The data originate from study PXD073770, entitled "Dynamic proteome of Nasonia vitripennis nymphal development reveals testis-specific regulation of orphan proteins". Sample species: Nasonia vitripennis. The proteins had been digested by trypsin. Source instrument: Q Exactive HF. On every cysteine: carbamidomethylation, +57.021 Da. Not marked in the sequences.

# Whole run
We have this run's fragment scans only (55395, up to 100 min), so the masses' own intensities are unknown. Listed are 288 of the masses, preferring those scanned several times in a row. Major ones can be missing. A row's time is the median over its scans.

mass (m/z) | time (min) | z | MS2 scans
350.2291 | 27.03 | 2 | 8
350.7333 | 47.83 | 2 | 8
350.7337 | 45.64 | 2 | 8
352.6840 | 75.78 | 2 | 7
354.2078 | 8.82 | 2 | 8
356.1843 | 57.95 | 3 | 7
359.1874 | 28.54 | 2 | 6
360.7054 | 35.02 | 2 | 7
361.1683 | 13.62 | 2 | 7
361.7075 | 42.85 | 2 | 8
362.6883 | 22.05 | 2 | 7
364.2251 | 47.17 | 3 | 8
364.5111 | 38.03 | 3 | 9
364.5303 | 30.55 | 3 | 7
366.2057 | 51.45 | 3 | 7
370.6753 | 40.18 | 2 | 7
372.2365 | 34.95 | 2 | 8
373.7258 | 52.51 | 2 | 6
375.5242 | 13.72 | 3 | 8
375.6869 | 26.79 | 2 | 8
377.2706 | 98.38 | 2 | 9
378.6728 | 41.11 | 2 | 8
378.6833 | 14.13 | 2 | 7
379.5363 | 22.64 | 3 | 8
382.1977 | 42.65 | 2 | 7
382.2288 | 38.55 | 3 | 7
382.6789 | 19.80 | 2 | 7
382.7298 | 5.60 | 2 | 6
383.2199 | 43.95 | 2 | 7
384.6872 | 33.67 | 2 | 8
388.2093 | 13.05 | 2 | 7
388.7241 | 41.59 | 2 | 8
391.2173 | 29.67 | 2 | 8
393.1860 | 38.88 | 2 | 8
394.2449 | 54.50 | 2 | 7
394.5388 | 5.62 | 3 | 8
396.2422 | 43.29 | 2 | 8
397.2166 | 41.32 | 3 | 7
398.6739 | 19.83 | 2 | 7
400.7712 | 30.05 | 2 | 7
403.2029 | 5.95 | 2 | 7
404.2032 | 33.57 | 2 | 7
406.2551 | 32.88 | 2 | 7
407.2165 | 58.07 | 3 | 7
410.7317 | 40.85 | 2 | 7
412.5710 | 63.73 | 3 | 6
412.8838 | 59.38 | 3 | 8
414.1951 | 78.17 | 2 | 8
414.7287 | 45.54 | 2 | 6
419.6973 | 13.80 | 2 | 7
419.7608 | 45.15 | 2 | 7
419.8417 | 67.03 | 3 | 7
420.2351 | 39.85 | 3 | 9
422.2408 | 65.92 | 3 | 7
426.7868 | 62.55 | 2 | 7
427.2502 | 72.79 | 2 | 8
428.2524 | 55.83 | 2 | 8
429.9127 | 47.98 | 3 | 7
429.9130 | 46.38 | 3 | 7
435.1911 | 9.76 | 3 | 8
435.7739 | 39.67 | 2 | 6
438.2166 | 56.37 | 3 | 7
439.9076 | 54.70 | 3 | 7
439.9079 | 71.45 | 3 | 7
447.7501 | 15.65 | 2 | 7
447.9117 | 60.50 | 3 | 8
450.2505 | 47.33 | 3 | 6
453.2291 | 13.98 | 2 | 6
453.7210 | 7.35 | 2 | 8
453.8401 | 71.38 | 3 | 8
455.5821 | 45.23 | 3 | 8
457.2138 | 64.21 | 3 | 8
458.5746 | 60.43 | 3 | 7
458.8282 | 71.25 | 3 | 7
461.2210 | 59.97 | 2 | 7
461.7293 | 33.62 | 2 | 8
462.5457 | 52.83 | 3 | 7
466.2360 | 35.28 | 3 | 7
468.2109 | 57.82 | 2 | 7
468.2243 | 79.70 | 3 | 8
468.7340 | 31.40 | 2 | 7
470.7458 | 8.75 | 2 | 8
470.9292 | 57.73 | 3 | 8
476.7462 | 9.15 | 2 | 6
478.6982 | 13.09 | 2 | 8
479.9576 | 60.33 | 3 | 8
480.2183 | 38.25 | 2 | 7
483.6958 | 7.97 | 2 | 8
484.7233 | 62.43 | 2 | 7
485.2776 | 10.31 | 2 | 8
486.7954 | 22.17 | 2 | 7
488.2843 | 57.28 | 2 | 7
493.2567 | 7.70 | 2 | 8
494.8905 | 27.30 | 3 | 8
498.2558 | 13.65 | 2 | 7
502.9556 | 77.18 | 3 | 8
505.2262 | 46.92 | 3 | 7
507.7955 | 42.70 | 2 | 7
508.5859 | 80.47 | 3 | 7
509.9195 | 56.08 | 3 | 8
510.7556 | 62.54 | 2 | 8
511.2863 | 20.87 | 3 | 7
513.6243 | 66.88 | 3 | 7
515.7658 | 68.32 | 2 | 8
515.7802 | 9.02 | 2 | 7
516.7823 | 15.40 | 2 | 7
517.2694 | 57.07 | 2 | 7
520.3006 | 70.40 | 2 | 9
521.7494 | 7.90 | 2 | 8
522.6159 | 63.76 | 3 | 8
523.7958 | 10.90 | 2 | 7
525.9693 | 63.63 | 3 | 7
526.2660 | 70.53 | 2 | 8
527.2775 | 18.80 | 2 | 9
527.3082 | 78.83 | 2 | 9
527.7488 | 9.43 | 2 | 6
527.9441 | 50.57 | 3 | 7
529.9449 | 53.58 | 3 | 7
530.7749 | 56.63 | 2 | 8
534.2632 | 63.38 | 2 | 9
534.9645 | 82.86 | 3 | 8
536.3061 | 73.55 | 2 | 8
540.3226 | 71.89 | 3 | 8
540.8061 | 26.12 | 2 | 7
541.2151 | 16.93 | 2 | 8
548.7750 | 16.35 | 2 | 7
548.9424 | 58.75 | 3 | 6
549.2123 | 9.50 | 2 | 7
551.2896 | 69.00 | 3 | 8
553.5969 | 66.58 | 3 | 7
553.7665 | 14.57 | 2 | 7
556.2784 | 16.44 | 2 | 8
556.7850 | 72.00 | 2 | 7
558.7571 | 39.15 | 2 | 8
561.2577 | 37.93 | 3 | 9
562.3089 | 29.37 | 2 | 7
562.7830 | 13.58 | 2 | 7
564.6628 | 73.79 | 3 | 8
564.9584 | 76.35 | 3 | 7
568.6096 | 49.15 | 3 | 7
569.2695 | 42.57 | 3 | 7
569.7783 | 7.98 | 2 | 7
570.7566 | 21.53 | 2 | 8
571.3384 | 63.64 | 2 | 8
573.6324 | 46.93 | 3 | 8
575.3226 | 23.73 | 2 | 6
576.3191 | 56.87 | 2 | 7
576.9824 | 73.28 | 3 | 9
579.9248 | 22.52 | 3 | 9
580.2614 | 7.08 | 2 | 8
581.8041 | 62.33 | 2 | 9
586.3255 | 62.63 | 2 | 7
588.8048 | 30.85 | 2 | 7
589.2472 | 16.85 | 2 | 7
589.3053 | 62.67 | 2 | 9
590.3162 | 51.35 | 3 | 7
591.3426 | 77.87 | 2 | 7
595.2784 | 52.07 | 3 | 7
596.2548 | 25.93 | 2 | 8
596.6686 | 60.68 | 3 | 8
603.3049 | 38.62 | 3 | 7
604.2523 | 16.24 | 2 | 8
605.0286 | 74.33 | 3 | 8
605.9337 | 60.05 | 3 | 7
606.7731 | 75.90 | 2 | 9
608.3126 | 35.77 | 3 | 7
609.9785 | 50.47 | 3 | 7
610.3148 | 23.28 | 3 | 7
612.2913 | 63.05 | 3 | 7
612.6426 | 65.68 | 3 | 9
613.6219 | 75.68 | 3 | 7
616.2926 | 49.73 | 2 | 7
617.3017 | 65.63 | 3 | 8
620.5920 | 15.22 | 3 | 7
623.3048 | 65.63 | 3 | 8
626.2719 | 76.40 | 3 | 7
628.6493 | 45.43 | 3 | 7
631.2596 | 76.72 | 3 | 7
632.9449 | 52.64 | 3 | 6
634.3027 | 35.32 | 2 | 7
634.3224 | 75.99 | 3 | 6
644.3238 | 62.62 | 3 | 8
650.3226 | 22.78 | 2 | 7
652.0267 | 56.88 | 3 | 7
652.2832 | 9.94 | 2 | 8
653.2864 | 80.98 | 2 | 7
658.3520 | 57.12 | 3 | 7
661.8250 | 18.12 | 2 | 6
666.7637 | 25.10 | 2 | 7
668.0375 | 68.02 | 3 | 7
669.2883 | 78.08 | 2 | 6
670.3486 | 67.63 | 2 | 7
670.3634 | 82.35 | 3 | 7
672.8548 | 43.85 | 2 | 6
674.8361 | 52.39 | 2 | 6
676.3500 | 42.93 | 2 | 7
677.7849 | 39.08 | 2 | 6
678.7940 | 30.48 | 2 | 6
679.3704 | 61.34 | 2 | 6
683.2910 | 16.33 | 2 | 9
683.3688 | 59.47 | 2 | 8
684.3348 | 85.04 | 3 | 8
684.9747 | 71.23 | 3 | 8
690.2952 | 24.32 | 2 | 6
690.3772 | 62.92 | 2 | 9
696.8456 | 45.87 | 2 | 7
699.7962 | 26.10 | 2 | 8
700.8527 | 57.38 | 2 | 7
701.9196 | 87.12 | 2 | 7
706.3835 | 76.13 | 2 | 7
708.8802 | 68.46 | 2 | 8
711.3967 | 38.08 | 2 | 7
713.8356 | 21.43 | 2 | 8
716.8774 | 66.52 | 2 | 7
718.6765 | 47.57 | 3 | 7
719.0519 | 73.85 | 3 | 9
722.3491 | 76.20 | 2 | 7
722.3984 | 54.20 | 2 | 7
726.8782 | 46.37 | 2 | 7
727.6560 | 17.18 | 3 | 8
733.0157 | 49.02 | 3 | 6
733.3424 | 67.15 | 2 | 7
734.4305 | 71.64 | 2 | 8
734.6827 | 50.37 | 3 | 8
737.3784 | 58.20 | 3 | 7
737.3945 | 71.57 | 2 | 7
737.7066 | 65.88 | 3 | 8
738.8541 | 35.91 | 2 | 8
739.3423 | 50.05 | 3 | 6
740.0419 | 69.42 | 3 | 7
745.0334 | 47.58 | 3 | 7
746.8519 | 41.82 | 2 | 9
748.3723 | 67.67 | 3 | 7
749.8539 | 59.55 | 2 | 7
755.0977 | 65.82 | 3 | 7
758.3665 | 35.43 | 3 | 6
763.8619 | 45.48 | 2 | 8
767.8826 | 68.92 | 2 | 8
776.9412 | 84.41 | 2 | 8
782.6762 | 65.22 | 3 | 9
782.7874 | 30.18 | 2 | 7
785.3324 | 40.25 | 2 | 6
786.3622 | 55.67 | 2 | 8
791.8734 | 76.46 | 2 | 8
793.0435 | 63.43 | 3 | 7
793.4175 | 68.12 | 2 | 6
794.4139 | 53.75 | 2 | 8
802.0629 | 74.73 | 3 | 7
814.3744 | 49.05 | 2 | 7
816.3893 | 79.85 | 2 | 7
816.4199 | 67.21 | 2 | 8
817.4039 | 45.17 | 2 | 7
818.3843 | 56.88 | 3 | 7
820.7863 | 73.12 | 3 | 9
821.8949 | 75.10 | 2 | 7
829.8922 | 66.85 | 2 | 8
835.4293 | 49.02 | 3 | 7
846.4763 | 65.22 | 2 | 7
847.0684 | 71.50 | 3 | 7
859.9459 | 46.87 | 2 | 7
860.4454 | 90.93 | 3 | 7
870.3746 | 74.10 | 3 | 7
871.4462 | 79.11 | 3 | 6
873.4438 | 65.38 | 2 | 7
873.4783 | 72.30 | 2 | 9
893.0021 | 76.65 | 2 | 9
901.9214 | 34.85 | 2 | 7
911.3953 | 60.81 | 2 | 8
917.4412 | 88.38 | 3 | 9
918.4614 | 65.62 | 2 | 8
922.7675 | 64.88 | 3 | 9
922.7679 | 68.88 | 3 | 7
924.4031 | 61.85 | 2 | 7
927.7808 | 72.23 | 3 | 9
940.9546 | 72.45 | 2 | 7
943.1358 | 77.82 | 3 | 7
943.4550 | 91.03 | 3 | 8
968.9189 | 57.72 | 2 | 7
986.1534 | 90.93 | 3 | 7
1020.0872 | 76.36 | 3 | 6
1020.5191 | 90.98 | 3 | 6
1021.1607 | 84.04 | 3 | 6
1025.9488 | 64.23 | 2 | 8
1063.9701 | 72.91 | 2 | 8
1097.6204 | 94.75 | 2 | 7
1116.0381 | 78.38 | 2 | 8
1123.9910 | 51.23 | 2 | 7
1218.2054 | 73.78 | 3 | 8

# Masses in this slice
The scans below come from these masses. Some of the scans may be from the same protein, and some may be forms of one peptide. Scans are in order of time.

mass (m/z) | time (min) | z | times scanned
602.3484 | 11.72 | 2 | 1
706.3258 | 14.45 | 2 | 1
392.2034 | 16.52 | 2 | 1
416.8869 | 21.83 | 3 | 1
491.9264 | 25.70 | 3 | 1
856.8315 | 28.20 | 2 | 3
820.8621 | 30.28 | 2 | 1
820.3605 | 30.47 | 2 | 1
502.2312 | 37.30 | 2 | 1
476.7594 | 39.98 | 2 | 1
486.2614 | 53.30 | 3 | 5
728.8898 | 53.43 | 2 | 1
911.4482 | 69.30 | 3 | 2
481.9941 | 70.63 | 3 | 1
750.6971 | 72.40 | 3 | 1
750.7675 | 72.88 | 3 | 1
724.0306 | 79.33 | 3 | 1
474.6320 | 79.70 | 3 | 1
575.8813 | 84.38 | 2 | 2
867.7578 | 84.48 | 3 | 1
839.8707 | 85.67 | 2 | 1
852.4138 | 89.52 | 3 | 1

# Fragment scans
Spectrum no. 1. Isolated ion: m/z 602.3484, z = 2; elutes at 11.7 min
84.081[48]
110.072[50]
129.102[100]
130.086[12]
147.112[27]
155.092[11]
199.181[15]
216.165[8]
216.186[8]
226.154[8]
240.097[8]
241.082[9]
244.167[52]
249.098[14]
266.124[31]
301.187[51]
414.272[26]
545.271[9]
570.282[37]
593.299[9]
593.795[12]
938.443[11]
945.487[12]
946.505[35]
Peak labels: none made
Leading candidate: not identified

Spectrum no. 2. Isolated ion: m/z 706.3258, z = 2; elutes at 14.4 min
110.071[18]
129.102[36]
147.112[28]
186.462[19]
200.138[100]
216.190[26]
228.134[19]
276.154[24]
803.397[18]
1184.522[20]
Peak labels: 147.112 (y1 +K), 276.154 (y2 +E), 803.397 (y7), 1184.522 (y10 +DEH), 228.134 (b2 +NI), 129.102 (y1-H2O), 200.138 (a2), 110.071 (H immonium)
Leading candidate: NIDEHANENVEK (90%)

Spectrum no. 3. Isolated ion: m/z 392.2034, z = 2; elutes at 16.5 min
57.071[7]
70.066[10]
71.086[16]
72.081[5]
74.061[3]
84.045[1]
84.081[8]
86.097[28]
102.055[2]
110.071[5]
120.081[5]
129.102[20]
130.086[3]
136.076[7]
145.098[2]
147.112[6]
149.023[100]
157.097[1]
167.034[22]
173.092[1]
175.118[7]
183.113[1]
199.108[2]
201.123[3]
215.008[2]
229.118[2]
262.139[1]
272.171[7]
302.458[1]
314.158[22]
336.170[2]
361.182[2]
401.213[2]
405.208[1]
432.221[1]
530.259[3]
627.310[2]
Peak labels: 175.118 (y1 +R), 272.171 (y2 +P), 401.213 (y3 +E), 530.259 (y4 +E), 627.310 (y5 +P), 314.158 (y5²⁺), 157.097 (b2 +GV), 129.102 (a2), 70.066 (P immonium), 72.081 (V immonium), 84.045 (E-H2O immonium), 102.055 (E immonium)
Leading candidate: GVPEEPR (99%)

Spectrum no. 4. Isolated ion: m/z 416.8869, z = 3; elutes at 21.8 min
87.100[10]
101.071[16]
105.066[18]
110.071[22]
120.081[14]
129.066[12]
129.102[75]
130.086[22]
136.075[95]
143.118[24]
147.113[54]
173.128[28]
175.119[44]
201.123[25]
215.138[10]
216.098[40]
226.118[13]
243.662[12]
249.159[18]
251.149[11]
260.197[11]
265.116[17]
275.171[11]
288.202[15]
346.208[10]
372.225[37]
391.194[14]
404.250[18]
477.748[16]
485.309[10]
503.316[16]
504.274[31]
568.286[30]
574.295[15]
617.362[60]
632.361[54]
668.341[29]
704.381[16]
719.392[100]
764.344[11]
Peak labels: 147.113 (y1 +K), 275.171 (y2 +Q), 372.225 (y3 +P), 485.309 (y4 +I), 568.286 (y9²⁺), 764.344 (b6), 129.102 (y1-H2O), 130.086 (y1-NH3), 477.748 (y8-H2O²⁺), 249.159 (a2), 101.071 (Q immonium), 136.075 (Y immonium)
Leading candidate: IYEDKDIPQK (99%)

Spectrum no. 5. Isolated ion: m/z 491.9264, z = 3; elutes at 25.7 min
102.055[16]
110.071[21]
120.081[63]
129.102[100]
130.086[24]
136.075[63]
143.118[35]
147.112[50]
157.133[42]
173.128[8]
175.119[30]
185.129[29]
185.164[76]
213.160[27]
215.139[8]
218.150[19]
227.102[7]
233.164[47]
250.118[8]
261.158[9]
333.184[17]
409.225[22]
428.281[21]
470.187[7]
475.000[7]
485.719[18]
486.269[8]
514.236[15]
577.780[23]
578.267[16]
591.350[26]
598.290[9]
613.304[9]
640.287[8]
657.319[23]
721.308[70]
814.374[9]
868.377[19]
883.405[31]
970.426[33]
Peak labels: 147.112 (y1 +K), 218.150 (y2 +A), 428.281 (y4 +PI), 591.350 (y5 +Y), 409.225 (y7²⁺ +PE), 657.319 (b6), 883.405 (b8 +PE), 129.102 (y1-H2O), 130.086 (y1-NH3), 640.287 (b6-NH3), 143.118 (a2), 102.055 (E immonium), 136.075 (Y immonium)
Leading candidate: AVKEDNPEYPIAK (90%)

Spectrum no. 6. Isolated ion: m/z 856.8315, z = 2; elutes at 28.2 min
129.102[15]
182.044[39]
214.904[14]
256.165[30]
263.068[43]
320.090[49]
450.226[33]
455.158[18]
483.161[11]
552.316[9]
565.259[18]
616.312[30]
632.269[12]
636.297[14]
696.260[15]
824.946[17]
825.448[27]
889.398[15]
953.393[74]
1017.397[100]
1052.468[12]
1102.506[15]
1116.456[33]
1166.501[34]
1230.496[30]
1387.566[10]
Peak labels: none made
Leading candidate: unidentified

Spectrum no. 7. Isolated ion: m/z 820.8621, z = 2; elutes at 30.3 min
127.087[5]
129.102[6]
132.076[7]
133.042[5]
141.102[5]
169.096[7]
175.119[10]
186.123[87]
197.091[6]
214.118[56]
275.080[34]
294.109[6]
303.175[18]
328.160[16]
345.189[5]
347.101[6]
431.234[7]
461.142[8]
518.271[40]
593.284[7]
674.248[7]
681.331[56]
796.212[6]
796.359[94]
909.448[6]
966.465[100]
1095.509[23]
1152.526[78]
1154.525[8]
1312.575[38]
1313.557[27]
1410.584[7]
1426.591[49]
Peak labels: 175.119 (y1 +R), 303.175 (y2 +Q), 431.234 (y3 +Q), 518.271 (y4 +S), 681.331 (y5 +Y), 796.359 (y6 +D), 909.448 (y7 +I), 966.465 (y8 +G), 1095.509 (y9 +E), 1152.526 (y10 +G), 1312.575 (y11 +C), 1426.591 (y12 +N), 214.118 (b2 +NV), 328.160 (b3 +N), 674.248 (b6 +CGE), 197.091 (b2-NH3), 186.123 (a2), 275.080 (internal-NC), 347.101 (internal-CGE), 461.142 (internal-NCGE), 133.042 (C(cam) immonium)
Leading candidate: NVNCGEGIDYSQQR picked at isotope +1 (99%)

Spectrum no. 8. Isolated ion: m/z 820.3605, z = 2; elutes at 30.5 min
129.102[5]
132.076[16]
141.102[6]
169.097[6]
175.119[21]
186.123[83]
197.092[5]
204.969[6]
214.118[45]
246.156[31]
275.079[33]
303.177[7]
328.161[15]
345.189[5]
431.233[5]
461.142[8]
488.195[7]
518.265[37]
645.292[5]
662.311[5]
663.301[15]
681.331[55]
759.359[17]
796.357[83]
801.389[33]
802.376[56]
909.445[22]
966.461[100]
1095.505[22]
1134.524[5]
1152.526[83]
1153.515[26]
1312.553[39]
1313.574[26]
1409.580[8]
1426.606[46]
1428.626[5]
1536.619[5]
Peak labels: 175.119 (y1 +R), 303.177 (y2 +Q), 431.233 (y3 +Q), 518.265 (y4 +S), 681.331 (y5 +Y), 796.357 (y6 +D), 909.445 (y7 +I), 966.461 (y8 +G), 1095.505 (y9 +E), 1152.526 (y10 +G), 1312.553 (y11 +C), 1426.606 (y12 +N), 214.118 (b2 +NV), 328.161 (b3 +N), 488.195 (b4 +C), 1134.524 (y10-H2O), 1409.580 (y12-NH3), 197.092 (b2-NH3), 186.123 (a2), 275.079 (internal-NC), 461.142 (internal-NCGE)
Leading candidate: NVNCGEGIDYSQQR (99%)

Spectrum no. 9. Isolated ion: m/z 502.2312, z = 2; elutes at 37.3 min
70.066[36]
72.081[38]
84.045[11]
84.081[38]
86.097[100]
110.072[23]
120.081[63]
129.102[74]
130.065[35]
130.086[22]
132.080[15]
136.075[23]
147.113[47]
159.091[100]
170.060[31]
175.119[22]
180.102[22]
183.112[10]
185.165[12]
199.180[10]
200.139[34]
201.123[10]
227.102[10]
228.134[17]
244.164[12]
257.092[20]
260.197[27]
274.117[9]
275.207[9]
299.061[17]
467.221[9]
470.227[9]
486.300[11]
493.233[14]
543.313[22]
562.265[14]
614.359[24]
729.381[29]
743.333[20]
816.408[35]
Peak labels: 175.119 (y1 +R), 467.221 (y3 +YE), 743.333 (y5 +EF), 493.233 (precursor-H2O²⁺), 84.045 (E-H2O immonium), 86.097 (L/I immonium), 120.081 (F immonium), 136.075 (Y immonium)
Leading candidate: LM[Oxidation]EFYER (95%)

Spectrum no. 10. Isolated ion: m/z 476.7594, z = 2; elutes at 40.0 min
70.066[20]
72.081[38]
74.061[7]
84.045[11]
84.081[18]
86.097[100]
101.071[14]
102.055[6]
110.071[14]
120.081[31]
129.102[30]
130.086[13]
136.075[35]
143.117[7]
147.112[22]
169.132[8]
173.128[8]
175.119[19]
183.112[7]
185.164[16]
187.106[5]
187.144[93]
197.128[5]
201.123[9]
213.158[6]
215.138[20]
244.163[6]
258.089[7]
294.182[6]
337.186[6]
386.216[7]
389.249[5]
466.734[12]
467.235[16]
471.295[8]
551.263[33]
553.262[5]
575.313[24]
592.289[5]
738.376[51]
Peak labels: 175.119 (y1 +R), 389.249 (y3 +IT), 575.313 (y5 +GE), 738.376 (y6 +Y), 215.138 (b2 +TL), 197.128 (b2-H2O), 74.061 (a1), 187.144 (a2), 84.045 (E-H2O immonium), 86.097 (L/I immonium), 102.055 (E immonium), 136.075 (Y immonium)
Leading candidate: TLYGEITR (99%)

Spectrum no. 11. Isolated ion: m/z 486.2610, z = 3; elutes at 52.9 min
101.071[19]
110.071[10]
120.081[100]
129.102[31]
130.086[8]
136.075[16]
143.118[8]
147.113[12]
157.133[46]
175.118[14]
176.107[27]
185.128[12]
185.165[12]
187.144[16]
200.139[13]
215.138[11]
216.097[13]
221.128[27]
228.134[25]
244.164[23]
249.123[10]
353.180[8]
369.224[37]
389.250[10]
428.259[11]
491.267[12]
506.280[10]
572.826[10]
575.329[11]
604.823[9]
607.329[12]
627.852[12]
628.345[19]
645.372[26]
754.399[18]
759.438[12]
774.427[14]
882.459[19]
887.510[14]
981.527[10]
Peak labels: 175.118 (y1 +R), 369.224 (y3 +PP), 506.280 (y4 +H), 607.329 (y5 +T), 754.399 (y6 +F), 882.459 (y7 +Q), 981.527 (y8 +V), 491.267 (y8²⁺), 604.823 (y10²⁺ +NL), 249.123 (b2 +FT), 221.128 (a2), 200.139 (internal-NL-CO), 216.097 (internal-TN), 228.134 (internal-NL), 101.071 (Q immonium), 110.071 (H immonium), 120.081 (F immonium)
Leading candidate: FTNLVQFTHPPR (99%)
Probable co-eluting peptide: ALQASVLQAWGGKK (3+, m/z 486.28): 147.113 (y1), 185.128 (b2), 389.250 (y4), 575.329 (y5), 774.427 (y7), 887.510 (y8)

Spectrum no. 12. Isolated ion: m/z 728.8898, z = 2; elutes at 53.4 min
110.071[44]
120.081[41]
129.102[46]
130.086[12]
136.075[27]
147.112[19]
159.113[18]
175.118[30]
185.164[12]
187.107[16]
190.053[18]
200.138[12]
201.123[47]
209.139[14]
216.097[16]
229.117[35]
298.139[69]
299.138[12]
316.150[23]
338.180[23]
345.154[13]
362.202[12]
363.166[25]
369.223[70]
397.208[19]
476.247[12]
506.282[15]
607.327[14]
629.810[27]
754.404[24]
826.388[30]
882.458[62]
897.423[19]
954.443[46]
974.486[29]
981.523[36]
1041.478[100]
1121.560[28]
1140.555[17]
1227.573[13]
Same neutral mass as scan 11, in a different charge state. Recurring here: that scan's y1, y3, y4, y5, y6, y7 and y8.
Peak labels: 175.118 (y1 +R), 369.223 (y3 +PP), 506.282 (y4 +H), 607.327 (y5 +T), 754.404 (y6 +F), 882.458 (y7 +Q), 981.523 (y8 +V), 363.166 (b3 +FTN), 476.247 (b4 +L), 345.154 (b3-H2O), 110.071 (H immonium), 120.081 (F immonium)
Leading candidate: FTNLVQFTHPPR (99%)
Probable co-eluting peptide: DLSVSGAVTQCYR (2+, m/z 728.35): 229.117 (b2), 316.150 (b3), 338.180 (y2), 826.388 (y6), 897.423 (y7), 954.443 (y8), 1041.478 (y9), 1227.573 (y11)

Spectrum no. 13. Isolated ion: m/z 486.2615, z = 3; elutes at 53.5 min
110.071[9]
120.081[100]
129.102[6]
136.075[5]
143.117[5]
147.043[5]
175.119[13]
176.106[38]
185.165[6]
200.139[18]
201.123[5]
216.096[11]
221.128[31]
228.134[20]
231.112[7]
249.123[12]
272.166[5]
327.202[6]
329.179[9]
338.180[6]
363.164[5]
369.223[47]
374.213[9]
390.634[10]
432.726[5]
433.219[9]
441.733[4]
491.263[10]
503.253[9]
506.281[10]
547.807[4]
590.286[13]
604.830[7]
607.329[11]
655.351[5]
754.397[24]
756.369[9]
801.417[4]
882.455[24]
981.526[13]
The same precursor as scan 11. The peaks in common include that scan's y3, y4, y5, y6, y7, y8, y8²⁺ and y10²⁺.
Peak labels: 175.119 (y1 +R), 369.223 (y3 +PP), 506.281 (y4 +H), 607.329 (y5 +T), 754.397 (y6 +F), 882.455 (y7 +Q), 441.733 (y7²⁺), 981.526 (y8 +V), 491.263 (y8²⁺), 547.807 (y9²⁺ +L), 604.830 (y10²⁺ +N), 655.351 (y11²⁺ +T), 249.123 (b2 +FT), 363.164 (b3 +N), 432.726 (y7-H2O²⁺), 433.219 (y7-NH3²⁺), 231.112 (b2-H2O), 221.128 (a2), 200.139 (internal-NL-CO), 216.096 (internal-TN), 228.134 (internal-NL), 327.202 (internal-NLV), 329.179 (internal-TNL), 110.071 (H immonium), 120.081 (F immonium)
Leading candidate: FTNLVQFTHPPR (99%)

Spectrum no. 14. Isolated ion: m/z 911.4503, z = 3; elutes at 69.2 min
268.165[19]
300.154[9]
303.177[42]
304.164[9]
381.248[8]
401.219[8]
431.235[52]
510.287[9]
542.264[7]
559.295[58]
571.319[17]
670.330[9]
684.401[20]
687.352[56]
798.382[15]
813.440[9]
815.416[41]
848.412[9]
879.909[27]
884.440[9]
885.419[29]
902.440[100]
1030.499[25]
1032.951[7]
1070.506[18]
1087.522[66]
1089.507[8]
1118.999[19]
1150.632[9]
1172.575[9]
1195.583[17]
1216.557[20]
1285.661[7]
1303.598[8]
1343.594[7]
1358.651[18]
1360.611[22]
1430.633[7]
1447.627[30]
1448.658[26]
Peak labels: 303.177 (y2 +QR), 431.235 (y3 +Q), 559.295 (y4 +Q), 687.352 (y5 +Q), 815.416 (y6 +Q), 902.440 (y7 +S), 1030.499 (y8 +Q), 1087.522 (y9 +G), 1216.557 (y10 +E), 1303.598 (y11 +S), 1360.611 (y12 +G), 1447.627 (y13 +S), 304.164 (b3 +GVF), 401.219 (b4 +P), 571.319 (b6 +VA), 684.401 (b7 +L), 813.440 (b8 +E), 1172.575 (b13), 1285.661 (b14 +L), 542.264 (y4-NH3), 670.330 (y5-NH3), 798.382 (y6-NH3), 884.440 (y7-H2O), 885.419 (y7-NH3), 1070.506 (y9-NH3), 1343.594 (y12-NH3), 1430.633 (y13-NH3), 268.165 (internal-PVA), 381.248 (internal-PVAL), 510.287 (internal-PVALE)
Leading candidate: GVFPVALETSGGGLSGSEGQSQQQQQR (99%)

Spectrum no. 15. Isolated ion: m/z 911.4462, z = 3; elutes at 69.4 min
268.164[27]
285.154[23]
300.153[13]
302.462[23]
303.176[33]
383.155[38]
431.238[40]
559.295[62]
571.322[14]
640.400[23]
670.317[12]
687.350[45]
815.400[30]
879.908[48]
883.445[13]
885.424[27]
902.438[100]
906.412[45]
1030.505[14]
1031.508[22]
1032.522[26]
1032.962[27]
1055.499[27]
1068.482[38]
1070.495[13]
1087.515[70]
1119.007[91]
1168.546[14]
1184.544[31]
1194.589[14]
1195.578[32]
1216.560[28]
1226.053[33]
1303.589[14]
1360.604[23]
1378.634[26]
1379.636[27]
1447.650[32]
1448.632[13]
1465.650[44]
Same precursor as scan 14 and at about the same time. The peaks in common include scan 14's y6, y7, y8, y9, y10, y11, y12 and y13.
Peak labels: 303.176 (y2 +QR), 431.238 (y3 +Q), 559.295 (y4 +Q), 687.350 (y5 +Q), 815.400 (y6 +Q), 902.438 (y7 +S), 1030.505 (y8 +Q), 1087.515 (y9 +G), 1216.560 (y10 +E), 1303.589 (y11 +S), 1360.604 (y12 +G), 1447.650 (y13 +S), 571.322 (b6), 670.317 (y5-NH3), 885.424 (y7-NH3), 1070.495 (y9-NH3), 268.164 (internal-PVA), 285.154 (internal-GGGL)
Leading candidate: GVFPVALETSGGGLSGSEGQSQQQQQR (99%)

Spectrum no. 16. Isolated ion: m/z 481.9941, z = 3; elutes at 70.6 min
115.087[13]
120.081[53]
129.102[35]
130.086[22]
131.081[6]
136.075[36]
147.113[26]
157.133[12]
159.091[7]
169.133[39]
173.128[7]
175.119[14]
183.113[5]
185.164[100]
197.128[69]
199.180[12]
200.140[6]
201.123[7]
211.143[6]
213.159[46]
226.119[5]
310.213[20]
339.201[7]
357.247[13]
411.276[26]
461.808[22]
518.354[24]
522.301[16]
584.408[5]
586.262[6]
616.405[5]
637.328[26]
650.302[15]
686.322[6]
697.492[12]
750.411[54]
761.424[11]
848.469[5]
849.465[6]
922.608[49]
Peak labels: 147.113 (y1 +K), 357.247 (y3 +PI), 584.408 (y5 +VK), 697.492 (y6 +L), 922.608 (y8 +PQ), 461.808 (y8²⁺), 518.354 (y9²⁺ +L), 616.405 (y11²⁺ +PV), 411.276 (y11³⁺), 213.159 (b2 +VL), 310.213 (b3 +P), 129.102 (y1-H2O), 130.086 (y1-NH3), 185.164 (a2), 169.133 (internal-PV-CO), 197.128 (internal-PV), 211.143 (internal-LP), 226.119 (internal-PQ), 339.201 (internal-LPQ)
Leading candidate: VLPVLPQLVKPIK (99%)

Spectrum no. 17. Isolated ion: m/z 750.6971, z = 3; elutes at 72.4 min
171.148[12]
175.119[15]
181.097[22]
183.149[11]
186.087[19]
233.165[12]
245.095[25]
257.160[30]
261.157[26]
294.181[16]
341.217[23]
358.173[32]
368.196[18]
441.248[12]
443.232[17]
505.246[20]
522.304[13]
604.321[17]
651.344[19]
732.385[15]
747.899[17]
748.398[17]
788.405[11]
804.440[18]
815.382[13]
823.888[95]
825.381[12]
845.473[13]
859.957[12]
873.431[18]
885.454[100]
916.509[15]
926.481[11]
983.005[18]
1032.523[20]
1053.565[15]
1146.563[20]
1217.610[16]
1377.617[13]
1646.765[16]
Peak labels: 175.119 (y1 +R), 522.304 (y4 +LAY), 651.344 (y5 +E), 788.405 (y6 +H), 885.454 (y7 +P), 443.232 (y7²⁺), 1032.523 (y8 +F), 1146.563 (y9 +N), 1217.610 (y10 +A), 1377.617 (y11 +C), 1646.765 (y14 +PTA), 823.888 (y14²⁺), 873.431 (y15²⁺ +V), 245.095 (b2 +M[Oxidation]P), 358.173 (b3 +I), 505.246 (b4 +F), 604.321 (b5 +V), 815.382 (y14-NH3²⁺), 181.097 (b2-CH4SO), 294.181 (b3-CH4SO), 441.248 (b4-CH4SO)
Leading candidate: M[Oxidation]PIFVPTACANFPHELAYR (99%)
Probable co-eluting peptide: AGGVNDQINLDVHAITELQNK (3+, m/z 750.39): 186.087 (b3), 261.157 (y2), 732.385 (y6), 845.473 (y7), 916.509 (y8), 1053.565 (y9)

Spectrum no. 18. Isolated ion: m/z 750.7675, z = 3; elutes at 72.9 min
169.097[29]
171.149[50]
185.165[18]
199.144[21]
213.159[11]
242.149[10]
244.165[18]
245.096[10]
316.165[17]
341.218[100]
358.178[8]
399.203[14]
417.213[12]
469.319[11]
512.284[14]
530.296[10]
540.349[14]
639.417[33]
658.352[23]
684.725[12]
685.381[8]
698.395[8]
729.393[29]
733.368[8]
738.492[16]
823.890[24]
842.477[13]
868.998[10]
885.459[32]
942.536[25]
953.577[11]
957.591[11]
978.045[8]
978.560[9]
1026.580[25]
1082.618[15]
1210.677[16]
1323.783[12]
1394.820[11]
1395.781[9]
Peak labels: 244.165 (y2 +PK), 341.218 (y3 +P), 469.319 (y4 +K), 540.349 (y5 +A), 639.417 (y6 +V), 738.492 (y7 +V), 953.577 (y9 +NT), 1082.618 (y10 +E), 1210.677 (y11 +Q), 868.998 (y16²⁺), 942.536 (y17²⁺ +F), 978.045 (y18²⁺ +A), 1026.580 (y19²⁺ +P), 684.725 (y19³⁺), 199.144 (b2 +VV), 171.149 (a2), 169.097 (internal-PA), 242.149 (internal-IQ), 316.165 (internal-PAF), 417.213 (internal-PAFT), 530.296 (internal-PAFTI), 658.352 (internal-PAFTIQ)
Leading candidate: VVPAFTIQALQENTVVAKPPK (99%)

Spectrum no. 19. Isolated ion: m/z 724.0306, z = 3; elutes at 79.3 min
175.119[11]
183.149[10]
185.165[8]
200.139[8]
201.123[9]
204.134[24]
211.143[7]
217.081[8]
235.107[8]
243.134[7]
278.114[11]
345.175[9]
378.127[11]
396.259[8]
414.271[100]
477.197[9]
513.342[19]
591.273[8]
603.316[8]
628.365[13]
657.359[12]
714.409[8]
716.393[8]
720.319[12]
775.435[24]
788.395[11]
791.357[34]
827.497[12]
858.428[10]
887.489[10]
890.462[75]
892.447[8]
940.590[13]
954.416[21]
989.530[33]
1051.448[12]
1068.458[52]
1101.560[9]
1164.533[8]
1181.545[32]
Peak labels: 204.134 (y2 +GK), 414.271 (y4 +PI), 513.342 (y5 +V), 628.365 (y6 +D), 775.435 (y7 +F), 890.462 (y8 +D), 989.530 (y9 +V), 345.175 (b3 +KSE), 720.319 (b6 +PYD), 791.357 (b7 +A), 954.416 (b8 +Y), 1068.458 (b9 +N), 1181.545 (b10 +L), 591.273 (b10²⁺), 396.259 (y4-H2O), 183.149 (internal-PI-CO), 211.143 (internal-PI), 217.081 (internal-SE), 235.107 (internal-AY), 278.114 (internal-YN), 378.127 (internal-DFD), 477.197 (internal-SEPY)
Leading candidate: KSEPYDAYNLVDFDVPIGK (99%)

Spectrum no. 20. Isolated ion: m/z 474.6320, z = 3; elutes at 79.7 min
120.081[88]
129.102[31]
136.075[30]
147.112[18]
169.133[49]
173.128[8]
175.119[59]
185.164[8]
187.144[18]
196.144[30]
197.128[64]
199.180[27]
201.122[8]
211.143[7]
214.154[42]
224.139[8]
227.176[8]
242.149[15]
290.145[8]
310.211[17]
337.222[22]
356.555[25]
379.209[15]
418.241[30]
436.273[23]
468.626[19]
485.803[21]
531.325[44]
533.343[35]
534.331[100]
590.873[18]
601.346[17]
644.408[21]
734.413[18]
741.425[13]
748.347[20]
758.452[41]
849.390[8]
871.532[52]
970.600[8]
Peak labels: 175.119 (y1 +R), 290.145 (y2 +D), 418.241 (y3 +K), 531.325 (y4 +L), 644.408 (y5 +L), 758.452 (y6 +N), 871.532 (y7 +L), 436.273 (y7²⁺), 970.600 (y8 +V), 485.803 (y8²⁺), 534.331 (y9²⁺ +P), 356.555 (y9³⁺), 590.873 (y10²⁺ +L), 242.149 (b2 +QI), 741.425 (y6-NH3), 224.139 (b2-H2O), 337.222 (b3-H2O), 533.343 (b5-H2O), 214.154 (a2), 468.626 (precursor-H2O³⁺), 169.133 (internal-PV-CO), 197.128 (internal-PV), 199.180 (internal-IL-CO), 211.143 (internal-LP), 227.176 (internal-IL), 310.211 (internal-LPV)
Leading candidate: QILPVLNLLKDR (99%)

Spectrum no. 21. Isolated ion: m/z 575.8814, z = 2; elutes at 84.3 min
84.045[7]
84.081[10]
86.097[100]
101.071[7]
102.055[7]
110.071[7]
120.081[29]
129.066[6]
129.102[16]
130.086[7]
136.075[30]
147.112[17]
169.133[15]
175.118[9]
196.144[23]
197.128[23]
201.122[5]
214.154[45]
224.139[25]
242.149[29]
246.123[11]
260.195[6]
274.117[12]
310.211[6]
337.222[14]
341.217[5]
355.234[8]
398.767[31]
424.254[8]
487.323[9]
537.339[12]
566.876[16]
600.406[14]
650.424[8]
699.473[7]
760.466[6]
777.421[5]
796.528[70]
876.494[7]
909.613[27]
Against scan 20, the neutral mass is about 271.13 Da lighter. Shared peaks include scan 20's b2. Shifted by that mass: that scan's y3 to 147.112 (y1 here), y4 to 260.195 (y2 here), y6 to 487.323 (y4 here), y7 to 600.406 (y5 here), y8 to 699.473 (y6 here).
Peak labels: 147.112 (y1 +K), 260.195 (y2 +L), 487.323 (y4 +NL), 600.406 (y5 +L), 699.473 (y6 +V), 796.528 (y7 +P), 398.767 (y7²⁺), 909.613 (y8 +L), 242.149 (b2 +QI), 355.234 (b3 +L), 129.102 (y1-H2O), 130.086 (y1-NH3), 224.139 (b2-H2O), 337.222 (b3-H2O), 760.466 (b7-H2O), 101.071 (a1), 214.154 (a2), 566.876 (precursor-H2O²⁺), 169.133 (internal-PV-CO), 197.128 (internal-PV), 310.211 (internal-LPV), 341.217 (internal-LNL), 424.254 (internal-PVLN), 537.339 (internal-PVLNL), 650.424 (internal-PVLNLL), 84.045 (Q-NH3 immonium), 84.081 (K-NH3 immonium), 86.097 (L/I immonium)
Leading candidate: QILPVLNLLK (99%)

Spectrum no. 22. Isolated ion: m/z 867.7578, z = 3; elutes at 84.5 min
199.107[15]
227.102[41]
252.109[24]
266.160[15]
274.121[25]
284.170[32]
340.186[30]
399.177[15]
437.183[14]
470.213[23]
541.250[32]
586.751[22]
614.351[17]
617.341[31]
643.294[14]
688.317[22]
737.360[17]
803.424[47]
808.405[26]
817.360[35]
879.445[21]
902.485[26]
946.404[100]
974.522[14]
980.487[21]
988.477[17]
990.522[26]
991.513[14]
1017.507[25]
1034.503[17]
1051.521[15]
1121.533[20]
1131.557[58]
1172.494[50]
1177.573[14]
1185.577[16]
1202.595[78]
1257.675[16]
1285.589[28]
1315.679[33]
Peak labels: 284.170 (y2 +HK), 617.341 (y5 +SFV), 803.424 (y6 +W), 902.485 (y7 +V), 1017.507 (y8 +D), 1131.557 (y9 +N), 1202.595 (y10 +A), 1315.679 (y11 +L), 252.109 (b3 +GGH), 399.177 (b4 +F), 470.213 (b5 +A), 541.250 (b6 +A), 688.317 (b7 +F), 817.360 (b8 +E), 946.404 (b9 +E), 1172.494 (b11 +PE), 586.751 (b11²⁺), 1285.589 (b12 +L), 643.294 (b12²⁺), 266.160 (y2-H2O), 1185.577 (y10-NH3), 199.107 (internal-EP-CO), 227.102 (internal-EP), 340.186 (internal-PEL)
Leading candidate: GGHFAAFEEPELLANDVWSFVHK picked at isotope +1 (99%)

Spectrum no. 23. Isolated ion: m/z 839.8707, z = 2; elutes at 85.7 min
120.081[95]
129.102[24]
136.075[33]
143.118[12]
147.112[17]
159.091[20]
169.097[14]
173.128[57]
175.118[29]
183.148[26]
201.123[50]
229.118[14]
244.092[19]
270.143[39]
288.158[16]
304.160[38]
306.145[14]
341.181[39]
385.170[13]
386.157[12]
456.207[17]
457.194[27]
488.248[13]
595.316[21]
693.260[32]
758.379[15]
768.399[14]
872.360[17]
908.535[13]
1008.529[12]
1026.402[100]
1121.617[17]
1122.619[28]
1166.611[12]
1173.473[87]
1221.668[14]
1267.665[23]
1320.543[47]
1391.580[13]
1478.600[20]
Peak labels: 175.118 (y1 +R), 304.160 (y2 +E), 693.260 (y5 +CND), 1026.402 (y7 +WF), 1173.473 (y8 +F), 1320.543 (y9 +F), 1391.580 (y10 +A), 1478.600 (y11 +S), 201.123 (b2 +SL), 288.158 (b3 +S), 270.143 (b3-H2O), 341.181 (b4-H2O), 488.248 (b5-H2O), 173.128 (a2), 306.145 (internal-SAF), 120.081 (F immonium), 159.091 (W immonium)
Leading candidate: SLSAFFWFCNDER (99%)

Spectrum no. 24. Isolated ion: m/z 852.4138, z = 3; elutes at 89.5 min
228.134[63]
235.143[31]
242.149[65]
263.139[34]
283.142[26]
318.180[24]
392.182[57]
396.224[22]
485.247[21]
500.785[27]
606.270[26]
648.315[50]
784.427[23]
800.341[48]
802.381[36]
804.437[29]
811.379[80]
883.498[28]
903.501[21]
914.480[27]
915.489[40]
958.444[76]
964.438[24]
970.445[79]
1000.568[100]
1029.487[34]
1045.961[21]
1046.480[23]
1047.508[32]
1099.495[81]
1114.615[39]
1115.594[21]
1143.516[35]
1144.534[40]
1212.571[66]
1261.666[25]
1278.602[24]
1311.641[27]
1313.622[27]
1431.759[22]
Peak labels: 1047.508 (y8), 1278.602 (y11 +GSS), 606.270 (b5), 802.381 (b7 +PV), 915.489 (b8 +L)
Leading candidate: QCGFIPVLQSFGSSPLELWDM[Oxidation]K (60%)
Probable co-eluting peptide: VYEVLEGIFTDMMR (2+, m/z 851.91): 263.139 (b2), 392.182 (b3), 800.341 (y6), 970.445 (y8), 1099.495 (y9), 1212.571 (y10), 1311.641 (y11)

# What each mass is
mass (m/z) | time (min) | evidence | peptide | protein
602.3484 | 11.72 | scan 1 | unlabelled | -
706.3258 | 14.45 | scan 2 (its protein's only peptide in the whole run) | NIDEHANENVEK | Ras-related protein Rab-10 (A0A7M7LMK3) (rests on one peptide)
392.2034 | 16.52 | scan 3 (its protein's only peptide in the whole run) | GVPEEPR | Glutaredoxin-related protein 5, mitochondrial (A0A7M7LMA5) (rests on one peptide)
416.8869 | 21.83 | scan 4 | IYEDKDIPQK | CFA20 domain-containing protein (A0A7M7H5B0)
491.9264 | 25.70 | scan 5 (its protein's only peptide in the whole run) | AVKEDNPEYPIAK | CREG-like beta-barrel domain-containing protein (A0A7M7HB70) (rests on one peptide)
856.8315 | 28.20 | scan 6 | unlabelled | -
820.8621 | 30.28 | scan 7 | NVNCGEGIDYSQQR picked at isotope +1 | Uncharacterized protein (A0A7M7H7Z3)
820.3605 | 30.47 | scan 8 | NVNCGEGIDYSQQR | Uncharacterized protein (A0A7M7H7Z3)
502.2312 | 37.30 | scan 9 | LM[Oxidation]EFYER | Complex I-49kD (A0A7M6UFJ3)
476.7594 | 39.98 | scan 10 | TLYGEITR | Complex I-49kD (A0A7M6UFJ3)
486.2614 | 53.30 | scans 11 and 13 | FTNLVQFTHPPR | EH1
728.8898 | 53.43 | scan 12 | FTNLVQFTHPPR | EH1
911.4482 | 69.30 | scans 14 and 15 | GVFPVALETSGGGLSGSEGQSQQQQQR | Uncharacterized protein (A0A7M7H7Z3)
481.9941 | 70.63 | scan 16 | VLPVLPQLVKPIK | Uncharacterized protein (A0A7M7H7Z3)
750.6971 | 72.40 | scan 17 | M[Oxidation]PIFVPTACANFPHELAYR | EH1
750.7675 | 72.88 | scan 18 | VVPAFTIQALQENTVVAKPPK | Uncharacterized protein (A0A7M7H7Z3)
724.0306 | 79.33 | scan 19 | KSEPYDAYNLVDFDVPIGK | Complex I-49kD (A0A7M6UFJ3)
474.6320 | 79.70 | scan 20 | QILPVLNLLKDR | Uncharacterized protein (A0A7M7H7Z3)
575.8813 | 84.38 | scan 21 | QILPVLNLLK | Uncharacterized protein (A0A7M7H7Z3)
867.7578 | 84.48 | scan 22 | GGHFAAFEEPELLANDVWSFVHK picked at isotope +1 | EH1
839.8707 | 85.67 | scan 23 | SLSAFFWFCNDER | HMG box domain-containing protein (A0A7M7QCE3)
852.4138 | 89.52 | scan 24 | QCGFIPVLQSFGSSPLELWDM[Oxidation]K (uncertain) | CFA20 domain-containing protein (A0A7M7H5B0), if the peptide is right

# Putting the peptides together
- Scans 7, 8, 14, 15, 16, 18, 20 and 21: 6 peptides of Uncharacterized protein (103315511, A0A7M7H7Z3). These scans cover residues 25-45, 66-92, 141-153 and 191-216 of its 256 residues.
- Scans 9, 10 and 19: 3 peptides of Complex I-49kD (100114733, A0A7M6UFJ3). These scans cover residues 176-183, 214-220 and 308-326 of its 467 residues.
- Scans 11, 12, 13, 17 and 22: 3 peptides of Epoxide hydrolase (EH1, B3U0E6). These scans cover residues 386-404 and 413-447 of its 470 residues.